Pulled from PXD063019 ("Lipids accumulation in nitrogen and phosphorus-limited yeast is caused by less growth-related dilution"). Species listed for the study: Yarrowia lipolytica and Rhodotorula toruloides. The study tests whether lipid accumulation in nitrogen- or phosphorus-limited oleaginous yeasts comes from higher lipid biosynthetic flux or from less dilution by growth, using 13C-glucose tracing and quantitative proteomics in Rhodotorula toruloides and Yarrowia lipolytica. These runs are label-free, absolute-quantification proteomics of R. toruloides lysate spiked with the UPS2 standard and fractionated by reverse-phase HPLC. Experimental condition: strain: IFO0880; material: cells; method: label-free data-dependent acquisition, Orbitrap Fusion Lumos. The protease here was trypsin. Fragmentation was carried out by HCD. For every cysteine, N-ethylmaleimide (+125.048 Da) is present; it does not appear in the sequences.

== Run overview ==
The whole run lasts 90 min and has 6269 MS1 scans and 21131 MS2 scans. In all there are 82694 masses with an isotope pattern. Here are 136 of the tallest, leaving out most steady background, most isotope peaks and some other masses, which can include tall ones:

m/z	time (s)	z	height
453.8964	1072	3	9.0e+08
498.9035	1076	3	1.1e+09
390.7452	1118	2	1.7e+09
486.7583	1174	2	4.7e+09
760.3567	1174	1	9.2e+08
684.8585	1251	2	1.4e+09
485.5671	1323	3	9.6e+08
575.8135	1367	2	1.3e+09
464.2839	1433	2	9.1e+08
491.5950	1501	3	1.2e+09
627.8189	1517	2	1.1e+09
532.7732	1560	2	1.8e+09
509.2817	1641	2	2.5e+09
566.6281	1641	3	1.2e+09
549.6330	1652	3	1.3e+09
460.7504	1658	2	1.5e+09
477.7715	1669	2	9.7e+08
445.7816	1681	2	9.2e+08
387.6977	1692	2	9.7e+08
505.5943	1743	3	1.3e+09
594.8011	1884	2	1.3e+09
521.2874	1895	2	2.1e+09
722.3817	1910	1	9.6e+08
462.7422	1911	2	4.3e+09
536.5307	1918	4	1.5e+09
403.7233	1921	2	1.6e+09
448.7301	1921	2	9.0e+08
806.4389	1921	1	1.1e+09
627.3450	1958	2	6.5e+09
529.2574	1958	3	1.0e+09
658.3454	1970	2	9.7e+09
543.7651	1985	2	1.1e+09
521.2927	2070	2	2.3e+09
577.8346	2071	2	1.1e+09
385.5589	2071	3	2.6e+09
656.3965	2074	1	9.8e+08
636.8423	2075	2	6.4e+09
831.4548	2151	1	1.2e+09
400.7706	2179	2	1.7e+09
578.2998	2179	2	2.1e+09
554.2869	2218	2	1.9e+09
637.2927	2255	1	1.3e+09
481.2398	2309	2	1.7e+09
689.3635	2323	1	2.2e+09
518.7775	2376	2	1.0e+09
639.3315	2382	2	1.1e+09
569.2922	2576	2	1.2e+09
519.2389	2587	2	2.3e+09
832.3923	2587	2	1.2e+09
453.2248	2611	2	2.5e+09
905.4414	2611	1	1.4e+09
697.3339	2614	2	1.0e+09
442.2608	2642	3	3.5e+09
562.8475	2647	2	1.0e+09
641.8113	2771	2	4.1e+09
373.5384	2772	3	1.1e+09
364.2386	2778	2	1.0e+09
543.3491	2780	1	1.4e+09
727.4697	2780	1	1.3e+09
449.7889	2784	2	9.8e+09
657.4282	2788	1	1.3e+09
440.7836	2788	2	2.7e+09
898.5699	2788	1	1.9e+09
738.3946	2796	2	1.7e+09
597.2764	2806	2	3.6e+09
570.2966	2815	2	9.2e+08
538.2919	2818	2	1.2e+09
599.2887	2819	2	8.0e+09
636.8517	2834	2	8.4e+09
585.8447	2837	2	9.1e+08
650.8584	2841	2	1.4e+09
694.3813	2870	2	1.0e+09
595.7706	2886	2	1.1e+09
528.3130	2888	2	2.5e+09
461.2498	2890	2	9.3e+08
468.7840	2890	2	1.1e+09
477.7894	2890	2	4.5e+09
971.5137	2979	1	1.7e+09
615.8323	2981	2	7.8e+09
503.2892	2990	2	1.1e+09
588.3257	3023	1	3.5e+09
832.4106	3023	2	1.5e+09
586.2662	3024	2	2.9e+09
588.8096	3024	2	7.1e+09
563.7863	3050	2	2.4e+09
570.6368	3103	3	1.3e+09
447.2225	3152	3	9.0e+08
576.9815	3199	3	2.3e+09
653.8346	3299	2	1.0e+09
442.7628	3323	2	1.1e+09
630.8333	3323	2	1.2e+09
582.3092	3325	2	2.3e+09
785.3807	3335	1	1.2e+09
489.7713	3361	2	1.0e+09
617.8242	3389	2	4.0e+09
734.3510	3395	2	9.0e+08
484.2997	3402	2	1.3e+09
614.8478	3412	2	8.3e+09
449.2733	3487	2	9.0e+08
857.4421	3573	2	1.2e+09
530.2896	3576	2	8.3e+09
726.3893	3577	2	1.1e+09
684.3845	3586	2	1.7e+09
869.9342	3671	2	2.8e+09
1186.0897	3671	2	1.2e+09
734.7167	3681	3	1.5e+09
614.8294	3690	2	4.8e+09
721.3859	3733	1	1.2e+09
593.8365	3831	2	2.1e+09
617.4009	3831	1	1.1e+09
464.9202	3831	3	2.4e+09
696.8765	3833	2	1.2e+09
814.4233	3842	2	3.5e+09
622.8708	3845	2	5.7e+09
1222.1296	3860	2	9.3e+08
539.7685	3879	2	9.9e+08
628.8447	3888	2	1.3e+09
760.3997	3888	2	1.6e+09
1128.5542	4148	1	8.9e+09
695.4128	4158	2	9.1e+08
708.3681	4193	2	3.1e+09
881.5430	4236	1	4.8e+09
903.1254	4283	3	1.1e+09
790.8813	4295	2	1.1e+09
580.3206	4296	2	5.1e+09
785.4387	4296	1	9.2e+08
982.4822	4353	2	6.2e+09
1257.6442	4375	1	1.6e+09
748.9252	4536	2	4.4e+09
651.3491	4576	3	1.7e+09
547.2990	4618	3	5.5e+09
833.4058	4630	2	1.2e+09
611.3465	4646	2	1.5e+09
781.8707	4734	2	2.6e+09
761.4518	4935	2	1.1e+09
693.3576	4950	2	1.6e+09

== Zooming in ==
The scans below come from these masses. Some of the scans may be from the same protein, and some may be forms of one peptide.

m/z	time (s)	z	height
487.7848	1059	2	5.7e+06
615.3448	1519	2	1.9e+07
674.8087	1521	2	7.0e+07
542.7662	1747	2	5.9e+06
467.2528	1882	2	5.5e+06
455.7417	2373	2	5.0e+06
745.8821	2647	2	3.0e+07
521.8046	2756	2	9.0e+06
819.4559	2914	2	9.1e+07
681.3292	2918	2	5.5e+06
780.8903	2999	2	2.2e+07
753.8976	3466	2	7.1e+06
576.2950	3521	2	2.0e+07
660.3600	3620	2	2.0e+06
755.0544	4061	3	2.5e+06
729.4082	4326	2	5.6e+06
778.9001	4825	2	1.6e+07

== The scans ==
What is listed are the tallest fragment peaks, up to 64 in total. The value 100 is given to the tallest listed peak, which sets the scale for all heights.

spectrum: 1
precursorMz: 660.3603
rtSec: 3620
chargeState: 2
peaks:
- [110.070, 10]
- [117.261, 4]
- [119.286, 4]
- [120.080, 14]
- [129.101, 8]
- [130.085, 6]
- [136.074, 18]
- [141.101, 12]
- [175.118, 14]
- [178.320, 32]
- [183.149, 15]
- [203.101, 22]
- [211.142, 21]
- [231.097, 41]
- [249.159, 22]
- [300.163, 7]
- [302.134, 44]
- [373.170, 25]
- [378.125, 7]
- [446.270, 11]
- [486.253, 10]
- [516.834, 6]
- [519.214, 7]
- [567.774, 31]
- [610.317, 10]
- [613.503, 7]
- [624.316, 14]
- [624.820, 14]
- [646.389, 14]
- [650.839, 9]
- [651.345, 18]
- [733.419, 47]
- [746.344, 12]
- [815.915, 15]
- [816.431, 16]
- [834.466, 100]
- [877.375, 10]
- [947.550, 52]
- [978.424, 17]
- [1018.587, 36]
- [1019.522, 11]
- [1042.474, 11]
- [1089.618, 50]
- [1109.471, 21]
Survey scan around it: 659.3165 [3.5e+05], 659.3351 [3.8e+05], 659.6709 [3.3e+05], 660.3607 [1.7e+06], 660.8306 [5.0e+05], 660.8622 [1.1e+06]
Peptide call: TEAALTSSLSALR
Certainty: 0.99
Fragment annotation: 175.118 = y1 | 446.270 = y4 | 646.389 = y6 | 733.419 = y7 | 834.466 = y8 | 947.550 = y9 | 1018.587 = y10 | 1089.618 = y11 | 231.097 = b2 | 302.134 = b3 | 373.170 = b4 | 486.253 = b5 | 203.101 = a2

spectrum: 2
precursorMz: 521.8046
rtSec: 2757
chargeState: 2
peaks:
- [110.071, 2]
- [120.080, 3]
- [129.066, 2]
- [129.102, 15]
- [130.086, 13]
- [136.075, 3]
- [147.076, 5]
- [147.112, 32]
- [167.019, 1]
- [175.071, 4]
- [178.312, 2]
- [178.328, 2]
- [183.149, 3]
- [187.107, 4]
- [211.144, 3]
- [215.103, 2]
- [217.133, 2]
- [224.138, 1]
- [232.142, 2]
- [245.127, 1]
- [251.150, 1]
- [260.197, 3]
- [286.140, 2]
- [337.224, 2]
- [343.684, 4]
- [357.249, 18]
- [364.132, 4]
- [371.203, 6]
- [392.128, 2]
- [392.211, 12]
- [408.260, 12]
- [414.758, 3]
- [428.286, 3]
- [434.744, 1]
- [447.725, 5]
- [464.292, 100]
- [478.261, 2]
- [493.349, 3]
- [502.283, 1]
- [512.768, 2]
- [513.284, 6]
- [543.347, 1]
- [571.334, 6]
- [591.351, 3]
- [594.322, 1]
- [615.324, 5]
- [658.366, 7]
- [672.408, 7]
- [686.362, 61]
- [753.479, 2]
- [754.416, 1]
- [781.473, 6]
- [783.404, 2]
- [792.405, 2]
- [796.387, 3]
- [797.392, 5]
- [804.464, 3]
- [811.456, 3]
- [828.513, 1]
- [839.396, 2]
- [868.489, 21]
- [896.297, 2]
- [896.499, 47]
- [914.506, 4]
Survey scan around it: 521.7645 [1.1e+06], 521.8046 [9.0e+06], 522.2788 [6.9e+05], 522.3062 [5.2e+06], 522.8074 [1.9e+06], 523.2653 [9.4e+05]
Peptide call: DVRPFAPLK
Certainty: 0.99
Fragment annotation: 147.112 = y1 | 260.197 = y2 | 357.249 = y3 | 428.286 = y4 | 672.408 = y6 | 828.513 = y7 | 414.758 = y7^2 | 464.292 = y8^2 | 215.103 = b2 | 371.203 = b3 | 615.324 = b5 | 686.362 = b6 | 343.684 = b6^2 | 392.211 = b7^2 | 896.499 = b8 | 129.102 = y1-18 | 130.086 = y1-17 | 187.107 = a2 | 658.366 = a6 | 183.149 = internal PL-28 | 211.144 = internal PL | 217.133 = internal PF-28 | 245.127 = internal PF | 120.080 = immonium F

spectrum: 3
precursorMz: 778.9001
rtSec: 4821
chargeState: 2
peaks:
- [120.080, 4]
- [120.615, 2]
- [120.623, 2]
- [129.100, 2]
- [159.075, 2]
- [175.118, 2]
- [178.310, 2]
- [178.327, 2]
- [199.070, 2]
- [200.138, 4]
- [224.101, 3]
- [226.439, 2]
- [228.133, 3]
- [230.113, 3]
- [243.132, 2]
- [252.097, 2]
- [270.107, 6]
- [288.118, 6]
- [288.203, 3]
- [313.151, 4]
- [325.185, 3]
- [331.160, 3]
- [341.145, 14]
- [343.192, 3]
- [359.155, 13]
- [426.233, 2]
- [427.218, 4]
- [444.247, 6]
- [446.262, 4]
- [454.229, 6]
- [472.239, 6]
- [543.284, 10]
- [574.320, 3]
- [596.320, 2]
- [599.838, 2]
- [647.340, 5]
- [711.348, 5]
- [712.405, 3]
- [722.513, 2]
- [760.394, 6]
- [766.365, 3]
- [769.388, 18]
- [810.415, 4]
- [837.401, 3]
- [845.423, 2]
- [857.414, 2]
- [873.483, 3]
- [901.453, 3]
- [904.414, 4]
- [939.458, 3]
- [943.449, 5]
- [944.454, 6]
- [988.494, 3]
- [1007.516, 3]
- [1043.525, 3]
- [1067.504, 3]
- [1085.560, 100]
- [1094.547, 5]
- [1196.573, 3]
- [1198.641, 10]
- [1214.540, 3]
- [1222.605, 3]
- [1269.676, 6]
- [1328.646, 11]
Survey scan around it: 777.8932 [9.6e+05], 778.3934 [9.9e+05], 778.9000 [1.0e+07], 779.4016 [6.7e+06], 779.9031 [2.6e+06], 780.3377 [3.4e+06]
Peptide call: ESAALPDLWQAVEK
Certainty: 0.99
Fragment annotation: 446.262 = y4 | 574.320 = y5 | 760.394 = y6 | 873.483 = y7 | 988.494 = y8 | 1085.560 = y9 | 543.284 = y9^2 | 1198.641 = y10 | 1269.676 = y11 | 288.118 = b3 | 359.155 = b4 | 472.239 = b5 | 129.100 = y1-18 | 199.070 = b2-18 | 270.107 = b3-18 | 341.145 = b4-18 | 454.229 = b5-18 | 331.160 = a4 | 444.247 = a5 | 159.075 = internal SA | 230.113 = internal SAA | 711.348 = internal PDLWQA

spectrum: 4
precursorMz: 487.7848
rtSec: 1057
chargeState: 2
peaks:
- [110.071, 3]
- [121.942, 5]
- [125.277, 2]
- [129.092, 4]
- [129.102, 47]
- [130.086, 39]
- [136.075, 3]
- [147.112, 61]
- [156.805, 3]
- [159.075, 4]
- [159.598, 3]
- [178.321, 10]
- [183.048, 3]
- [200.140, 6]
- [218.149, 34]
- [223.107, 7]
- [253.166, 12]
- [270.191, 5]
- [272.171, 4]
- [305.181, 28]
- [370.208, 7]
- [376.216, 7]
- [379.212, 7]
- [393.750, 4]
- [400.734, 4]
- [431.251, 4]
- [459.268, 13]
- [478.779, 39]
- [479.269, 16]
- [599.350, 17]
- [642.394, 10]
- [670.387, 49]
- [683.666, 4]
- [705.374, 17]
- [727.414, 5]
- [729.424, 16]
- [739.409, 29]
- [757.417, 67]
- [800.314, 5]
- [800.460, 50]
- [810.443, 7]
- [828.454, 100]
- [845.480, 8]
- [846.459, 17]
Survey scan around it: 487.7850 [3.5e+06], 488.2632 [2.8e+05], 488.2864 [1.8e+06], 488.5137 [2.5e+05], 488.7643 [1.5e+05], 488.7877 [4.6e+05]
Peptide call: LRSELASAK
Certainty: 0.90
Fragment annotation: 147.112 = y1 | 218.149 = y2 | 305.181 = y3 | 376.216 = y4 | 705.374 = y7 | 270.191 = b2 | 599.350 = b5 | 670.387 = b6 | 757.417 = b7 | 379.212 = b7^2 | 828.454 = b8 | 129.102 = y1-18 | 130.086 = y1-17 | 200.140 = y2-18 | 253.166 = b2-17 | 739.409 = b7-18 | 370.208 = b7-18^2 | 810.443 = b8-18 | 642.394 = a6 | 729.424 = a7 | 800.460 = a8 | 478.779 = parent-18^2 | 479.269 = parent-17^2 | 159.075 = internal AS

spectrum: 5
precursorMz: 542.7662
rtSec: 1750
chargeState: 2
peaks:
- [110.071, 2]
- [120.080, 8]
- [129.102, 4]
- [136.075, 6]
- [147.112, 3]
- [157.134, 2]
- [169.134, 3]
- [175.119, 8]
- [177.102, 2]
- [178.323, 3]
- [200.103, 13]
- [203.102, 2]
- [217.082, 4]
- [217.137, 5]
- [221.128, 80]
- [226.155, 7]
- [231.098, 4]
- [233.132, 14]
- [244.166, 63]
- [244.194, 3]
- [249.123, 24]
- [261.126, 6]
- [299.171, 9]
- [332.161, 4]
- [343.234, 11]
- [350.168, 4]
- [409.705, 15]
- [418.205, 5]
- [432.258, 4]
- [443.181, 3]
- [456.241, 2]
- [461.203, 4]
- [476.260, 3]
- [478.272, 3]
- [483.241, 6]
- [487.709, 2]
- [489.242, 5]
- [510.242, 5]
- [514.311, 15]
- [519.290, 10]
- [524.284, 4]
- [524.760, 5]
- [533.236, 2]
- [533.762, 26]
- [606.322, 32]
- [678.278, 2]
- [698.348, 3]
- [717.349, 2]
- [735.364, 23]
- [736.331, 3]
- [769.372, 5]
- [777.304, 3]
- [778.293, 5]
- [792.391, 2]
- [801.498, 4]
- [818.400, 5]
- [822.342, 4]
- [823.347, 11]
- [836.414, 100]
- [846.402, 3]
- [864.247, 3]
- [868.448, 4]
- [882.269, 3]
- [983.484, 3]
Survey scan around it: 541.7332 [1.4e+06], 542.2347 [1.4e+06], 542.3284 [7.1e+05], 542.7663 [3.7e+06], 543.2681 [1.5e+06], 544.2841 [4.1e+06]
Peptide call: TFTESSSGLR
Certainty: 0.99
Fragment annotation: 175.119 = y1 | 432.258 = y4 | 519.290 = y5 | 606.322 = y6 | 735.364 = y7 | 836.414 = y8 | 983.484 = y9 | 249.123 = b2 | 350.168 = b3 | 717.349 = y7-18 | 818.400 = y8-18 | 409.705 = y8-18^2 | 483.241 = y9-18^2 | 332.161 = b3-18 | 461.203 = b4-18 | 221.128 = a2 | 533.762 = parent-18^2 | 203.102 = internal TE-28 | 217.082 = internal ES | 231.098 = internal TE | 120.080 = immonium F

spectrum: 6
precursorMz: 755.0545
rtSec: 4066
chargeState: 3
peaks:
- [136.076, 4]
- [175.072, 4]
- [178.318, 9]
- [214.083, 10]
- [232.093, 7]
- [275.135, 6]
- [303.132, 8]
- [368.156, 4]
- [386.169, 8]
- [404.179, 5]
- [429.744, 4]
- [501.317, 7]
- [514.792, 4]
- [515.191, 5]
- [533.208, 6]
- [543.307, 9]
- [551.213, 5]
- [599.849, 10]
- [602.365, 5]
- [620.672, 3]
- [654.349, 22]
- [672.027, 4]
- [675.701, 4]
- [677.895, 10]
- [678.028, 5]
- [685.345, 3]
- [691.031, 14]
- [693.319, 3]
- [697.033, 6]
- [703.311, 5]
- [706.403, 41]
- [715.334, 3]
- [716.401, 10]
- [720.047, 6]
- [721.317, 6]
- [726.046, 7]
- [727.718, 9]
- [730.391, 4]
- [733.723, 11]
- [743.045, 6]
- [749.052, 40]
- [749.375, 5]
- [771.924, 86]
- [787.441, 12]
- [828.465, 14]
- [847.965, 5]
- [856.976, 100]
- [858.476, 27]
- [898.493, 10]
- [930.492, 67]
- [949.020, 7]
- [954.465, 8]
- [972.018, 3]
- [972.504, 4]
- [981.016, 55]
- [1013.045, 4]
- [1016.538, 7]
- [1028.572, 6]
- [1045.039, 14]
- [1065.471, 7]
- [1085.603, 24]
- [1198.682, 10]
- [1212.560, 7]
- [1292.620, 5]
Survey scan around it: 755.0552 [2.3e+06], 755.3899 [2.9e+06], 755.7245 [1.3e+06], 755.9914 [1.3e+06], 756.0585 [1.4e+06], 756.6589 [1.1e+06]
Peptide call: SSGATM(+15.99)GIMGGVLGGIAANTPTRK
Certainty: 0.99
Fragment annotation: 501.317 = y4 | 602.365 = y5 | 716.401 = y6 | 787.441 = y7 | 858.476 = y8 | 429.744 = y8^2 | 1028.572 = y10 | 514.792 = y10^2 | 1085.603 = y11 | 543.307 = y11^2 | 1198.682 = y12 | 599.849 = y12^2 | 677.895 = y14^2 | 706.403 = y15^2 | 771.924 = y16^2 | 828.465 = y17^2 | 856.976 = y18^2 | 930.492 = y19^2 | 981.016 = y20^2 | 1016.538 = y21^2 | 678.028 = y21^3 | 1045.039 = y22^2 | 697.033 = y22^3 | 726.046 = y23^3 | 175.072 = b2 | 232.093 = b3 | 303.132 = b4 | 404.179 = b5 | 551.213 = b6 | 721.317 = b8 | 1065.471 = b12 | 847.965 = y18-18^2 | 898.493 = y19-64^2 | 949.020 = y20-64^2 | 972.018 = y20-18^2 | 972.504 = y20-17^2 | 1013.045 = y22-64^2 | 214.083 = b3-18 | 386.169 = b5-18 | 533.208 = b6-18 | 703.311 = b8-18 | 275.135 = a4 | 693.319 = a8 | 733.723 = parent-64^3 | 749.052 = parent-18^3 | 749.375 = parent-17^3

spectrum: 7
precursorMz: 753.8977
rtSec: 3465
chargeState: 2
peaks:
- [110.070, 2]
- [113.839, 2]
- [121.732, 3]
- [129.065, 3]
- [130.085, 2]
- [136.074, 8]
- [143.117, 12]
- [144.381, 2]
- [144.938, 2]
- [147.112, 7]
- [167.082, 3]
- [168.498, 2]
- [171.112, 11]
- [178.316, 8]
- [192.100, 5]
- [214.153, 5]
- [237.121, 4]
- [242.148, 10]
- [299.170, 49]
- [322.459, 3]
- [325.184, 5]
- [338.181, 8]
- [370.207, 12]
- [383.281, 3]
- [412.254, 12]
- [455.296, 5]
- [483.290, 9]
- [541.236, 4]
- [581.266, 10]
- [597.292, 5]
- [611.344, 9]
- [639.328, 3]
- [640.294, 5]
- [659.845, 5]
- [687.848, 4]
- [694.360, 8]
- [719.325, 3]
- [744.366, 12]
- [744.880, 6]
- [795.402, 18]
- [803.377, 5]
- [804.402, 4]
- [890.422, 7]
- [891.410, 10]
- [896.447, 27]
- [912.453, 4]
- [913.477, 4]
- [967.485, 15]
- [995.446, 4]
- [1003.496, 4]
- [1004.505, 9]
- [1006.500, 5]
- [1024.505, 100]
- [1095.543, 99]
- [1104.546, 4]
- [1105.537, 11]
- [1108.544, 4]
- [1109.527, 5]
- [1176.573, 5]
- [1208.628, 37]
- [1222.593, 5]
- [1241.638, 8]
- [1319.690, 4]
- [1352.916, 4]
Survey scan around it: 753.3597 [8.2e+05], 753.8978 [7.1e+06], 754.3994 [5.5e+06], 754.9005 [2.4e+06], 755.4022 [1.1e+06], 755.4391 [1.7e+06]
Peptide call: GLQIAGATTLNEYR
Certainty: 0.99
Fragment annotation: 338.181 = y2 | 581.266 = y4 | 694.360 = y5 | 795.402 = y6 | 896.447 = y7 | 967.485 = y8 | 1024.505 = y9 | 1095.543 = y10 | 1208.628 = y11 | 171.112 = b2 | 299.170 = b3 | 412.254 = b4 | 483.290 = b5 | 611.344 = b7 | 1006.500 = y9-18 | 659.845 = y12-18^2 | 143.117 = a2 | 455.296 = a5 | 129.065 = internal AG | 214.153 = internal LQ-28 | 242.148 = internal LQ | 370.207 = internal QIAG | 136.074 = immonium Y

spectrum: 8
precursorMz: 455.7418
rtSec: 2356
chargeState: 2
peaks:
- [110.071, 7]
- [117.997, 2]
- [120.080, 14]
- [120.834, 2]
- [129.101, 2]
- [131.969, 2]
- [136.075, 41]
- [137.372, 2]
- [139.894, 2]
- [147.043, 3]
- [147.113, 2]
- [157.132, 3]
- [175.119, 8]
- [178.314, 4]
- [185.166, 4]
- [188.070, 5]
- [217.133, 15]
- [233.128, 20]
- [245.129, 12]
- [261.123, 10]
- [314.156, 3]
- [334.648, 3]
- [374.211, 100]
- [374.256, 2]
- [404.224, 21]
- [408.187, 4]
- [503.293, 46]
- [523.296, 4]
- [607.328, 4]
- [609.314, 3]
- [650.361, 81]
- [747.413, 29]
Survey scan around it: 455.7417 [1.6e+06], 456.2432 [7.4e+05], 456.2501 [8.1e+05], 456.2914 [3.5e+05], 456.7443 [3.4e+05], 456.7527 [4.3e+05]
Peptide call: YPFVTQR
Certainty: 0.85
Fragment annotation: 175.119 = y1 | 404.224 = y3 | 503.293 = y4 | 650.361 = y5 | 747.413 = y6 | 374.211 = y6^2 | 261.123 = b2 | 408.187 = b3 | 233.128 = a2 | 217.133 = internal PF-28 | 245.129 = internal PF | 120.080 = immonium F | 136.075 = immonium Y

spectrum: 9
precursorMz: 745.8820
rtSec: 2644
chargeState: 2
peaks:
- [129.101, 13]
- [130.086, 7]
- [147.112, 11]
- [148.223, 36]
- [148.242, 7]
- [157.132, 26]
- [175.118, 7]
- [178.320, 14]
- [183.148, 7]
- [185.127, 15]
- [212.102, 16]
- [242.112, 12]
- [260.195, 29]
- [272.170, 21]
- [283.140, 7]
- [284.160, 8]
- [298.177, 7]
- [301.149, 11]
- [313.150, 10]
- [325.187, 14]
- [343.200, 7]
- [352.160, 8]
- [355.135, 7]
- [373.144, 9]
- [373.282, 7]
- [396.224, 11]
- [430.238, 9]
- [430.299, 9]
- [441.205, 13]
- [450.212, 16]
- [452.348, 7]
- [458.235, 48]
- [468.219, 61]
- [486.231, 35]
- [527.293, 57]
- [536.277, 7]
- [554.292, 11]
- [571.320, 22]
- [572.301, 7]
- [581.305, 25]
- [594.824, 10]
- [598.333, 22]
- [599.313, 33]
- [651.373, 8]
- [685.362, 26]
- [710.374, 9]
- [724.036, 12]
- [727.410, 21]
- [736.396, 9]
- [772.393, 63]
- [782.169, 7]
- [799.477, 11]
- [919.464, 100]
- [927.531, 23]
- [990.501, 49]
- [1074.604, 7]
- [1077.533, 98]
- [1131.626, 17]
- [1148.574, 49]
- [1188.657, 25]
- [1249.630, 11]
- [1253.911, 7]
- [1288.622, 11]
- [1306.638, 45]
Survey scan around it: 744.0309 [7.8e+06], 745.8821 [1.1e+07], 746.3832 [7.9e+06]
Peptide call: AIGTASAFSSAPGTPR
Certainty: 0.99
Fragment annotation: 175.118 = y1 | 272.170 = y2 | 430.238 = y4 | 527.293 = y5 | 598.333 = y6 | 685.362 = y7 | 772.393 = y8 | 919.464 = y9 | 990.501 = y10 | 1077.533 = y11 | 1148.574 = y12 | 1249.630 = y13 | 1306.638 = y14 | 710.374 = y15^2 | 185.127 = b2 | 343.200 = b4 | 572.301 = b7 | 581.305 = y6-17 | 1288.622 = y14-18 | 325.187 = b4-18 | 396.224 = b5-18 | 554.292 = b7-18 | 157.132 = a2 | 313.150 = internal SAPG

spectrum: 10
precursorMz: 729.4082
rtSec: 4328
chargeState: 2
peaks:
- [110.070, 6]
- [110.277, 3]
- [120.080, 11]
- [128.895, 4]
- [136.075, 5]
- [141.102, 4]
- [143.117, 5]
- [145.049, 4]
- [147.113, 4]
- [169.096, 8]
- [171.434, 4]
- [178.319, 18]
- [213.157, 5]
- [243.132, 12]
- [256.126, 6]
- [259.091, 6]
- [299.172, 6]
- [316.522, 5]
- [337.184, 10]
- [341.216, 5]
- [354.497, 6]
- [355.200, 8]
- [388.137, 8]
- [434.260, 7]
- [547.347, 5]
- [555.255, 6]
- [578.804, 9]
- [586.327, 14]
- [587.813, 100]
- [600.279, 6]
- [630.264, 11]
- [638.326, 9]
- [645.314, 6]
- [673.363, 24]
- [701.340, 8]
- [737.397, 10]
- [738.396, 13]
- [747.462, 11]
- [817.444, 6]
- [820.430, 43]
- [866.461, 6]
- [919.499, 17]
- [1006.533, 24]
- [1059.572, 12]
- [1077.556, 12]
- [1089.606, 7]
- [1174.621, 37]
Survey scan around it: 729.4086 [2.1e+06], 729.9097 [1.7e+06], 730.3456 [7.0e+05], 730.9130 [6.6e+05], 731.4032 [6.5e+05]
Peptide call: LGIPASVFSPATAAR
Certainty: 0.99
Fragment annotation: 586.327 = y6 | 673.363 = y7 | 337.184 = y7^2 | 820.430 = y8 | 919.499 = y9 | 1006.533 = y10 | 1174.621 = y12 | 587.813 = y12^2 | 578.804 = y12-18^2 | 143.117 = a2 | 141.102 = internal PA-28 | 169.096 = internal PA | 256.126 = internal PAS | 355.200 = internal PASV | 120.080 = immonium F

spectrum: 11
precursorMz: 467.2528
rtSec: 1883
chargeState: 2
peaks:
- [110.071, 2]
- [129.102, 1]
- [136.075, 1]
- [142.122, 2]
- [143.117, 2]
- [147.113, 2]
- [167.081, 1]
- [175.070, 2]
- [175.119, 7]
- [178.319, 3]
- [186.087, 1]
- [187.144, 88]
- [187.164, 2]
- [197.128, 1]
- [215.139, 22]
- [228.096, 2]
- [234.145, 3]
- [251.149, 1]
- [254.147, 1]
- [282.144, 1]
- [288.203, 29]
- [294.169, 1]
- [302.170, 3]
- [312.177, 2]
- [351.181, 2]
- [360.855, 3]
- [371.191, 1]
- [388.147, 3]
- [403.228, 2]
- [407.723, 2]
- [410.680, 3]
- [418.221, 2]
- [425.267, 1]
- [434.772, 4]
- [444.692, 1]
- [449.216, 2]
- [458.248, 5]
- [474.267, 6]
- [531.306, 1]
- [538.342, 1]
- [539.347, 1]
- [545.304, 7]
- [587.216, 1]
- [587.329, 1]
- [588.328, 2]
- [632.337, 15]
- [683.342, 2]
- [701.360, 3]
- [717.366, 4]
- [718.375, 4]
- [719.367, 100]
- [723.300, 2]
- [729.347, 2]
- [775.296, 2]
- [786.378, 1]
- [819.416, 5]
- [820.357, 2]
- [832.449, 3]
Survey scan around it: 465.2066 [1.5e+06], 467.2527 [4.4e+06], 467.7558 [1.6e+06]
Peptide call: TLSSAADLR
Certainty: 0.99
Fragment annotation: 175.119 = y1 | 288.203 = y2 | 403.228 = y3 | 474.267 = y4 | 545.304 = y5 | 632.337 = y6 | 719.367 = y7 | 832.449 = y8 | 215.139 = b2 | 302.170 = b3 | 701.360 = y7-18 | 351.181 = y7-18^2 | 407.723 = y8-18^2 | 197.128 = b2-18 | 371.191 = b4-18 | 187.144 = a2 | 458.248 = parent-18^2 | 175.070 = internal SS

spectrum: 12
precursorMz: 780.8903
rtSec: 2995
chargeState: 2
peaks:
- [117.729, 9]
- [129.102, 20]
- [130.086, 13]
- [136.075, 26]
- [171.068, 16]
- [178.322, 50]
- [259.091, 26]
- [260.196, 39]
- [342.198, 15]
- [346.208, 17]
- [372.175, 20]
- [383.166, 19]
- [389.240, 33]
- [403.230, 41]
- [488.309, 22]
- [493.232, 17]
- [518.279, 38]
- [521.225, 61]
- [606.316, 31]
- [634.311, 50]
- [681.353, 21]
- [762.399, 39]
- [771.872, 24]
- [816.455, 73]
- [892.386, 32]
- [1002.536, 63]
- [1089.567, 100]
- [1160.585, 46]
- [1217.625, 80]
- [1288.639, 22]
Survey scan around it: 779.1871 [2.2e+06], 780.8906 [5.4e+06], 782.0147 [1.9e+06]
Peptide call: SAGGAGASWSQVVGGAAK
Certainty: 0.90
Fragment annotation: 346.208 = y4 | 403.230 = y5 | 816.455 = y9 | 1002.536 = y10 | 1089.567 = y11 | 1217.625 = y13 | 129.102 = y1-18 | 130.086 = y1-17 | 383.166 = b6-18

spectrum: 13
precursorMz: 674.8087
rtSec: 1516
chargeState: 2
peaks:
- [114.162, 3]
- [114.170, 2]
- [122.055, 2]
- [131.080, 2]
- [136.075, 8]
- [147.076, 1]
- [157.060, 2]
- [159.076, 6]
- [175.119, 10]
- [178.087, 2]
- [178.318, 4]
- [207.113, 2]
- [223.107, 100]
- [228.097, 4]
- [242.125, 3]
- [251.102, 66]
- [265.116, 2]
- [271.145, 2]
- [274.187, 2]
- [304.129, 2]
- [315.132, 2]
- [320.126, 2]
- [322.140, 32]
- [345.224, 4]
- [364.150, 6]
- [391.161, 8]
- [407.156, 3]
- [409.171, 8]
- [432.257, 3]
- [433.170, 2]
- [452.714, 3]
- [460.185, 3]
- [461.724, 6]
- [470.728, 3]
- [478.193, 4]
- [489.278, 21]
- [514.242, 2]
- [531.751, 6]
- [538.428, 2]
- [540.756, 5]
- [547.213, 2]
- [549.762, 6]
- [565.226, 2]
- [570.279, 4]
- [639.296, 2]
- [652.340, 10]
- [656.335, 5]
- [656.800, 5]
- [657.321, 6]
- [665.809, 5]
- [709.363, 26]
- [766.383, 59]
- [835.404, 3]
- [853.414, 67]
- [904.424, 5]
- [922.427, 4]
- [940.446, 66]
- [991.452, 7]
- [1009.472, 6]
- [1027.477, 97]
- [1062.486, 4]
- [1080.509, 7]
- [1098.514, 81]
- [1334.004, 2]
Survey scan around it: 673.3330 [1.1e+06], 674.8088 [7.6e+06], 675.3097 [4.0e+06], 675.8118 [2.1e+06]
Peptide call: SYASSSGGYGSAVR
Certainty: 0.99
Fragment annotation: 175.119 = y1 | 274.187 = y2 | 345.224 = y3 | 432.257 = y4 | 489.278 = y5 | 652.340 = y6 | 709.363 = y7 | 766.383 = y8 | 853.414 = y9 | 940.446 = y10 | 470.728 = y10^2 | 1027.477 = y11 | 514.242 = y11^2 | 1098.514 = y12 | 549.762 = y12^2 | 251.102 = b2 | 322.140 = b3 | 409.171 = b4 | 835.404 = y9-18 | 922.427 = y10-18 | 461.724 = y10-18^2 | 1009.472 = y11-18 | 1080.509 = y12-18 | 540.756 = y12-18^2 | 304.129 = b3-18 | 391.161 = b4-18 | 478.193 = b5-18 | 565.226 = b6-18 | 223.107 = a2 | 665.809 = parent-18^2 | 131.080 = internal AS-28 | 159.076 = internal AS | 136.075 = immonium Y

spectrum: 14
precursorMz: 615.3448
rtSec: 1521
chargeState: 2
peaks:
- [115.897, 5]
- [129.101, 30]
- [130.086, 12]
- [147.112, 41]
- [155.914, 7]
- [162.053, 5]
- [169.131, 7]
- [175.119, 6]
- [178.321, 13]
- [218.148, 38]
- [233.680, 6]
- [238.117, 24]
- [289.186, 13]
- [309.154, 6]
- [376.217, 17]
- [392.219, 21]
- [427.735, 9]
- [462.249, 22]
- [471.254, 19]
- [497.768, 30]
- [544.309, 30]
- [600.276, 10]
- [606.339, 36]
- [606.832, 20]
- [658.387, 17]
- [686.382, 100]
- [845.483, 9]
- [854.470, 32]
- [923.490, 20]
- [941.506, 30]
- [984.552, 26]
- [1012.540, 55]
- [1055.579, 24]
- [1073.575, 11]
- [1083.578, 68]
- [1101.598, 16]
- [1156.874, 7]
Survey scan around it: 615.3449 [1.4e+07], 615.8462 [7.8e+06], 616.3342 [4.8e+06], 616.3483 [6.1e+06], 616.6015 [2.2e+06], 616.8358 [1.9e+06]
Peptide call: REVTSLPASAAK
Certainty: 0.99
Fragment annotation: 147.112 = y1 | 218.148 = y2 | 289.186 = y3 | 376.217 = y4 | 544.309 = y6 | 845.483 = y9 | 1073.575 = y11 | 686.382 = b6 | 392.219 = b7^2 | 854.470 = b8 | 427.735 = b8^2 | 941.506 = b9 | 471.254 = b9^2 | 1012.540 = b10 | 1083.578 = b11 | 129.101 = y1-18 | 130.086 = y1-17 | 1055.579 = y11-18 | 923.490 = b9-18 | 462.249 = b9-18^2 | 497.768 = b10-18^2 | 658.387 = a6 | 606.339 = parent-18^2 | 606.832 = parent-17^2

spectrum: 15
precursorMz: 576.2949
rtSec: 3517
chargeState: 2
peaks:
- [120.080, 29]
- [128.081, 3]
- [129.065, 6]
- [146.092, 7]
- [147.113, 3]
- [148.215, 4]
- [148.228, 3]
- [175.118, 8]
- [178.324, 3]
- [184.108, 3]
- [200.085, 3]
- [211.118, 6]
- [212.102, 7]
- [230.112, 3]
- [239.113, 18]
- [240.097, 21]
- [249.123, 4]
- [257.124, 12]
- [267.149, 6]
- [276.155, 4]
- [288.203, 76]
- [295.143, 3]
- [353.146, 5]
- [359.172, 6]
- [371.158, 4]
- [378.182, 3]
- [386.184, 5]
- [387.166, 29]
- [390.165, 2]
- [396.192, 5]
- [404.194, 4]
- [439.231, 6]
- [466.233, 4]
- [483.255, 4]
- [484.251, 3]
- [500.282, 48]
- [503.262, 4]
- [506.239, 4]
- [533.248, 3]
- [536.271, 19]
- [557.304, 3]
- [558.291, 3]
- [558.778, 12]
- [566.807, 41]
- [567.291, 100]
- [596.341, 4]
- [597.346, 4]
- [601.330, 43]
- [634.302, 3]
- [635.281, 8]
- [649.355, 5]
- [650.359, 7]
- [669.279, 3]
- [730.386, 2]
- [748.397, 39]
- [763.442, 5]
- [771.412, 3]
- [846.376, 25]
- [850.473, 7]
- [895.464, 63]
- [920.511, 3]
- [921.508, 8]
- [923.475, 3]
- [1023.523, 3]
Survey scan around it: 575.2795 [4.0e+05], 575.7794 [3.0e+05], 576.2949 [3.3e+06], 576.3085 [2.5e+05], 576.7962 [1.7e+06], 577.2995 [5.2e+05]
Peptide call: QQFFTPDLR
Certainty: 0.99
Fragment annotation: 175.118 = y1 | 288.203 = y2 | 500.282 = y4 | 601.330 = y5 | 748.397 = y6 | 895.464 = y7 | 1023.523 = y8 | 257.124 = b2 | 404.194 = b3 | 483.255 = y4-17 | 730.386 = y6-18 | 439.231 = y7-18^2 | 503.262 = y8-18^2 | 239.113 = b2-18 | 240.097 = b2-17 | 386.184 = b3-18 | 387.166 = b3-17 | 533.248 = b4-18 | 634.302 = b5-18 | 635.281 = b5-17 | 846.376 = b7-18 | 567.291 = parent-18^2 | 249.123 = internal FT | 267.149 = internal FF-28 | 295.143 = internal FF | 378.182 = internal FFT-18 | 396.192 = internal FFT | 120.080 = immonium F

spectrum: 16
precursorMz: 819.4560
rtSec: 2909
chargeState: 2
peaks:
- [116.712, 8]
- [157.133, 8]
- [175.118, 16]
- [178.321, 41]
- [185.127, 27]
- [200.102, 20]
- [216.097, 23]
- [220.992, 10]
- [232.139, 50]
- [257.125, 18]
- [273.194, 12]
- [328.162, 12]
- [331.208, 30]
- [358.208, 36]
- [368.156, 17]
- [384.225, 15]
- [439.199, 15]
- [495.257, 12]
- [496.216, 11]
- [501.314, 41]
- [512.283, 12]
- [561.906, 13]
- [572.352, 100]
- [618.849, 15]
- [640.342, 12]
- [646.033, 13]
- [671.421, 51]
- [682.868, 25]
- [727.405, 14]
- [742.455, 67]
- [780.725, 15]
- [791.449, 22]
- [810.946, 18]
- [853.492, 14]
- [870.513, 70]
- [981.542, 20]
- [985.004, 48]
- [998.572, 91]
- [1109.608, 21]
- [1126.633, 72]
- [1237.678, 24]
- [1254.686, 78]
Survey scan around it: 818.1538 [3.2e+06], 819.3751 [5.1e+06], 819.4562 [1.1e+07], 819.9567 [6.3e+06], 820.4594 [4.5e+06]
Peptide call: LAAQQQQQAVAGLVGR
Certainty: 0.99
Fragment annotation: 175.118 = y1 | 232.139 = y2 | 331.208 = y3 | 501.314 = y5 | 572.352 = y6 | 671.421 = y7 | 742.455 = y8 | 870.513 = y9 | 998.572 = y10 | 1126.633 = y11 | 1254.686 = y12 | 727.405 = y14^2 | 185.127 = b2 | 384.225 = b4 | 512.283 = b5 | 640.342 = b6 | 853.492 = y9-17 | 981.542 = y10-17 | 1109.608 = y11-17 | 1237.678 = y12-17 | 495.257 = b5-17 | 157.133 = a2 | 810.946 = parent-17^2 | 200.102 = internal AQ | 257.125 = internal QQ | 328.162 = internal AQQ

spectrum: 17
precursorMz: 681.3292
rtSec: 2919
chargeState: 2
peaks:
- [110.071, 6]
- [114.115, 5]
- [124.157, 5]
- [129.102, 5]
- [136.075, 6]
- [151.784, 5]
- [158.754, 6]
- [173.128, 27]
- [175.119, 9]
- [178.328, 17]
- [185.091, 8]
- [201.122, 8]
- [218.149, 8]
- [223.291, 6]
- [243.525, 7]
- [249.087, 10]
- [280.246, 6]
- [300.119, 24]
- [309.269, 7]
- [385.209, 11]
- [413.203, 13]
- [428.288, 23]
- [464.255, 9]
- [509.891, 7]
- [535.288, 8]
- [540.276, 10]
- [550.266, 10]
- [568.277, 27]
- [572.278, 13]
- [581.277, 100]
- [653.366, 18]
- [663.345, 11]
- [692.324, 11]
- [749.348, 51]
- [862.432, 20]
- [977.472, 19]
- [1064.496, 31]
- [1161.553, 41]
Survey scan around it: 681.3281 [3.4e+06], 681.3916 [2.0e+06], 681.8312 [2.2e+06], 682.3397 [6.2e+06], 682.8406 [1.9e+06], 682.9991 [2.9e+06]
Peptide call: SLPSDLGSSDLDR
Certainty: 0.99
Fragment annotation: 175.119 = y1 | 692.324 = y6 | 749.348 = y7 | 862.432 = y8 | 977.472 = y9 | 1064.496 = y10 | 1161.553 = y11 | 581.277 = y11^2 | 201.122 = b2 | 385.209 = b4 | 572.278 = y11-18^2 | 173.128 = a2 | 185.091 = internal PS | 300.119 = internal PSD | 413.203 = internal LPSD

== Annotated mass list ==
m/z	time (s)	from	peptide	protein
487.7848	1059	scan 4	LRSELASAK	PapD-like protein (A0A0K3CPZ4)
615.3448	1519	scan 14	REVTSLPASAAK	BY PROTMAP: gi|342319143|gb|EGU11093.1| Proteophosphoglycan 5 [Rhodotorula glutinis ATCC 204091] (A0A0K3CIZ0)
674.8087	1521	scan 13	SYASSSGGYGSAVR	a variant or close relative of BY PROTMAP: gi|342319143|gb|EGU11093.1| Proteophosphoglycan 5 [Rhodotorula glutinis ATCC 204091] (A0A0K3CIZ0)
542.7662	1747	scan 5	TFTESSSGLR	Proteophosphoglycan ppg4 (A0A2S9ZW92)
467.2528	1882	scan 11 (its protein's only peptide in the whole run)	TLSSAADLR	Secretory pathway protein Sec39-domain containing protein (A0A2T0AG03) (rests on one peptide)
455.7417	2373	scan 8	YPFVTQR	ubiquitinyl hydrolase 1 (A0A0K3CHG9)
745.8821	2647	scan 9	AIGTASAFSSAPGTPR	BY PROTMAP: gi|472585966|gb|EMS23508.1| GYF domain containing protein [Rhodosporidium toruloides NP11] gi|647395636|emb|CDR37217.1| RHTO0S02e12134g1_1 [Rhodosporidium toruloides] (A0A0K3CDT5)
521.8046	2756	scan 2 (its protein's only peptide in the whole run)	DVRPFAPLK	BY PROTMAP: gi|472586935|gb|EMS24434.1| MFS transporter [Rhodosporidium toruloides NP11] gi|647394885|emb|CDR36120.1| RHTO0S01e14686g1_1 [Rhodosporidium toruloides] (A0A0K3C677) (rests on one peptide)
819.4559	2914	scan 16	LAAQQQQQAVAGLVGR	BY PROTMAP: gi|472585966|gb|EMS23508.1| GYF domain containing protein [Rhodosporidium toruloides NP11] gi|647395636|emb|CDR37217.1| RHTO0S02e12134g1_1 [Rhodosporidium toruloides] (A0A0K3CDT5)
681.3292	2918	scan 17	SLPSDLGSSDLDR	Proteophosphoglycan ppg4 (A0A2S9ZW92)
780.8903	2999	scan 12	SAGGAGASWSQVVGGAAK	BY PROTMAP: gi|342319143|gb|EGU11093.1| Proteophosphoglycan 5 [Rhodotorula glutinis ATCC 204091] (A0A0K3CIZ0)
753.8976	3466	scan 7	GLQIAGATTLNEYR	BY PROTMAP: gi|472585379|gb|EMS22933.1| heat shock protein/chaperonin [Rhodosporidium toruloides NP11] gi|647399511|emb|CDR44349.1| RHTO0S09e02938g1_1 [Rhodosporidium toruloides] (A0A0K3CMG5)
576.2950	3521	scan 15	QQFFTPDLR	BY PROTMAP: gi|472585966|gb|EMS23508.1| GYF domain containing protein [Rhodosporidium toruloides NP11] gi|647395636|emb|CDR37217.1| RHTO0S02e12134g1_1 [Rhodosporidium toruloides] (A0A0K3CDT5)
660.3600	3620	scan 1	TEAALTSSLSALR	BY PROTMAP: gi|342319143|gb|EGU11093.1| Proteophosphoglycan 5 [Rhodotorula glutinis ATCC 204091] (A0A0K3CIZ0)
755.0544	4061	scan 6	SSGATM(+15.99)GIMGGVLGGIAANTPTRK	BY PROTMAP: gi|472585966|gb|EMS23508.1| GYF domain containing protein [Rhodosporidium toruloides NP11] gi|647395636|emb|CDR37217.1| RHTO0S02e12134g1_1 [Rhodosporidium toruloides] (A0A0K3CDT5)
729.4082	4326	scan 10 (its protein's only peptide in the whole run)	LGIPASVFSPATAAR	Uncharacterized protein (A0A0K3C6Y4) (rests on one peptide)
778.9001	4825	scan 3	ESAALPDLWQAVEK	PapD-like protein (A0A0K3CPZ4)

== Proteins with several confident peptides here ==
- Scans 1, 12, 13 and 14: 4 peptides of BY PROTMAP: gi|342319143|gb|EGU11093.1| Proteophosphoglycan 5 [Rhodotorula glutinis ATCC 204091] (FGENESH: predicted gene_10.332, A0A0K3CIZ0) or of its close relatives.
- Scans 3 and 4: 2 peptides of PapD-like protein (FGENESH: predicted gene_14.173, A0A0K3CPZ4). These scans cover residues 97-110 and 274-282 of its 352 residues.
- Scans 5 and 17: 2 peptides of Proteophosphoglycan ppg4 (AAT19DRAFT_11672, A0A2S9ZW92). These scans cover residues 150-159 and 324-336 of its 465 residues.
- Scans 6, 9, 15 and 16: 4 peptides of BY PROTMAP: gi|472585966|gb|EMS23508.1| GYF domain containing protein [Rhodosporidium toruloides NP11] gi|647395636|emb|CDR37217.1| RHTO0S02e12134g1_1 [Rhodosporidium toruloides] (FGENESH: predicted gene_5.163, A0A0K3CDT5). These scans cover residues 256-279, 450-458, 491-506 and 974-989 of its 1217 residues.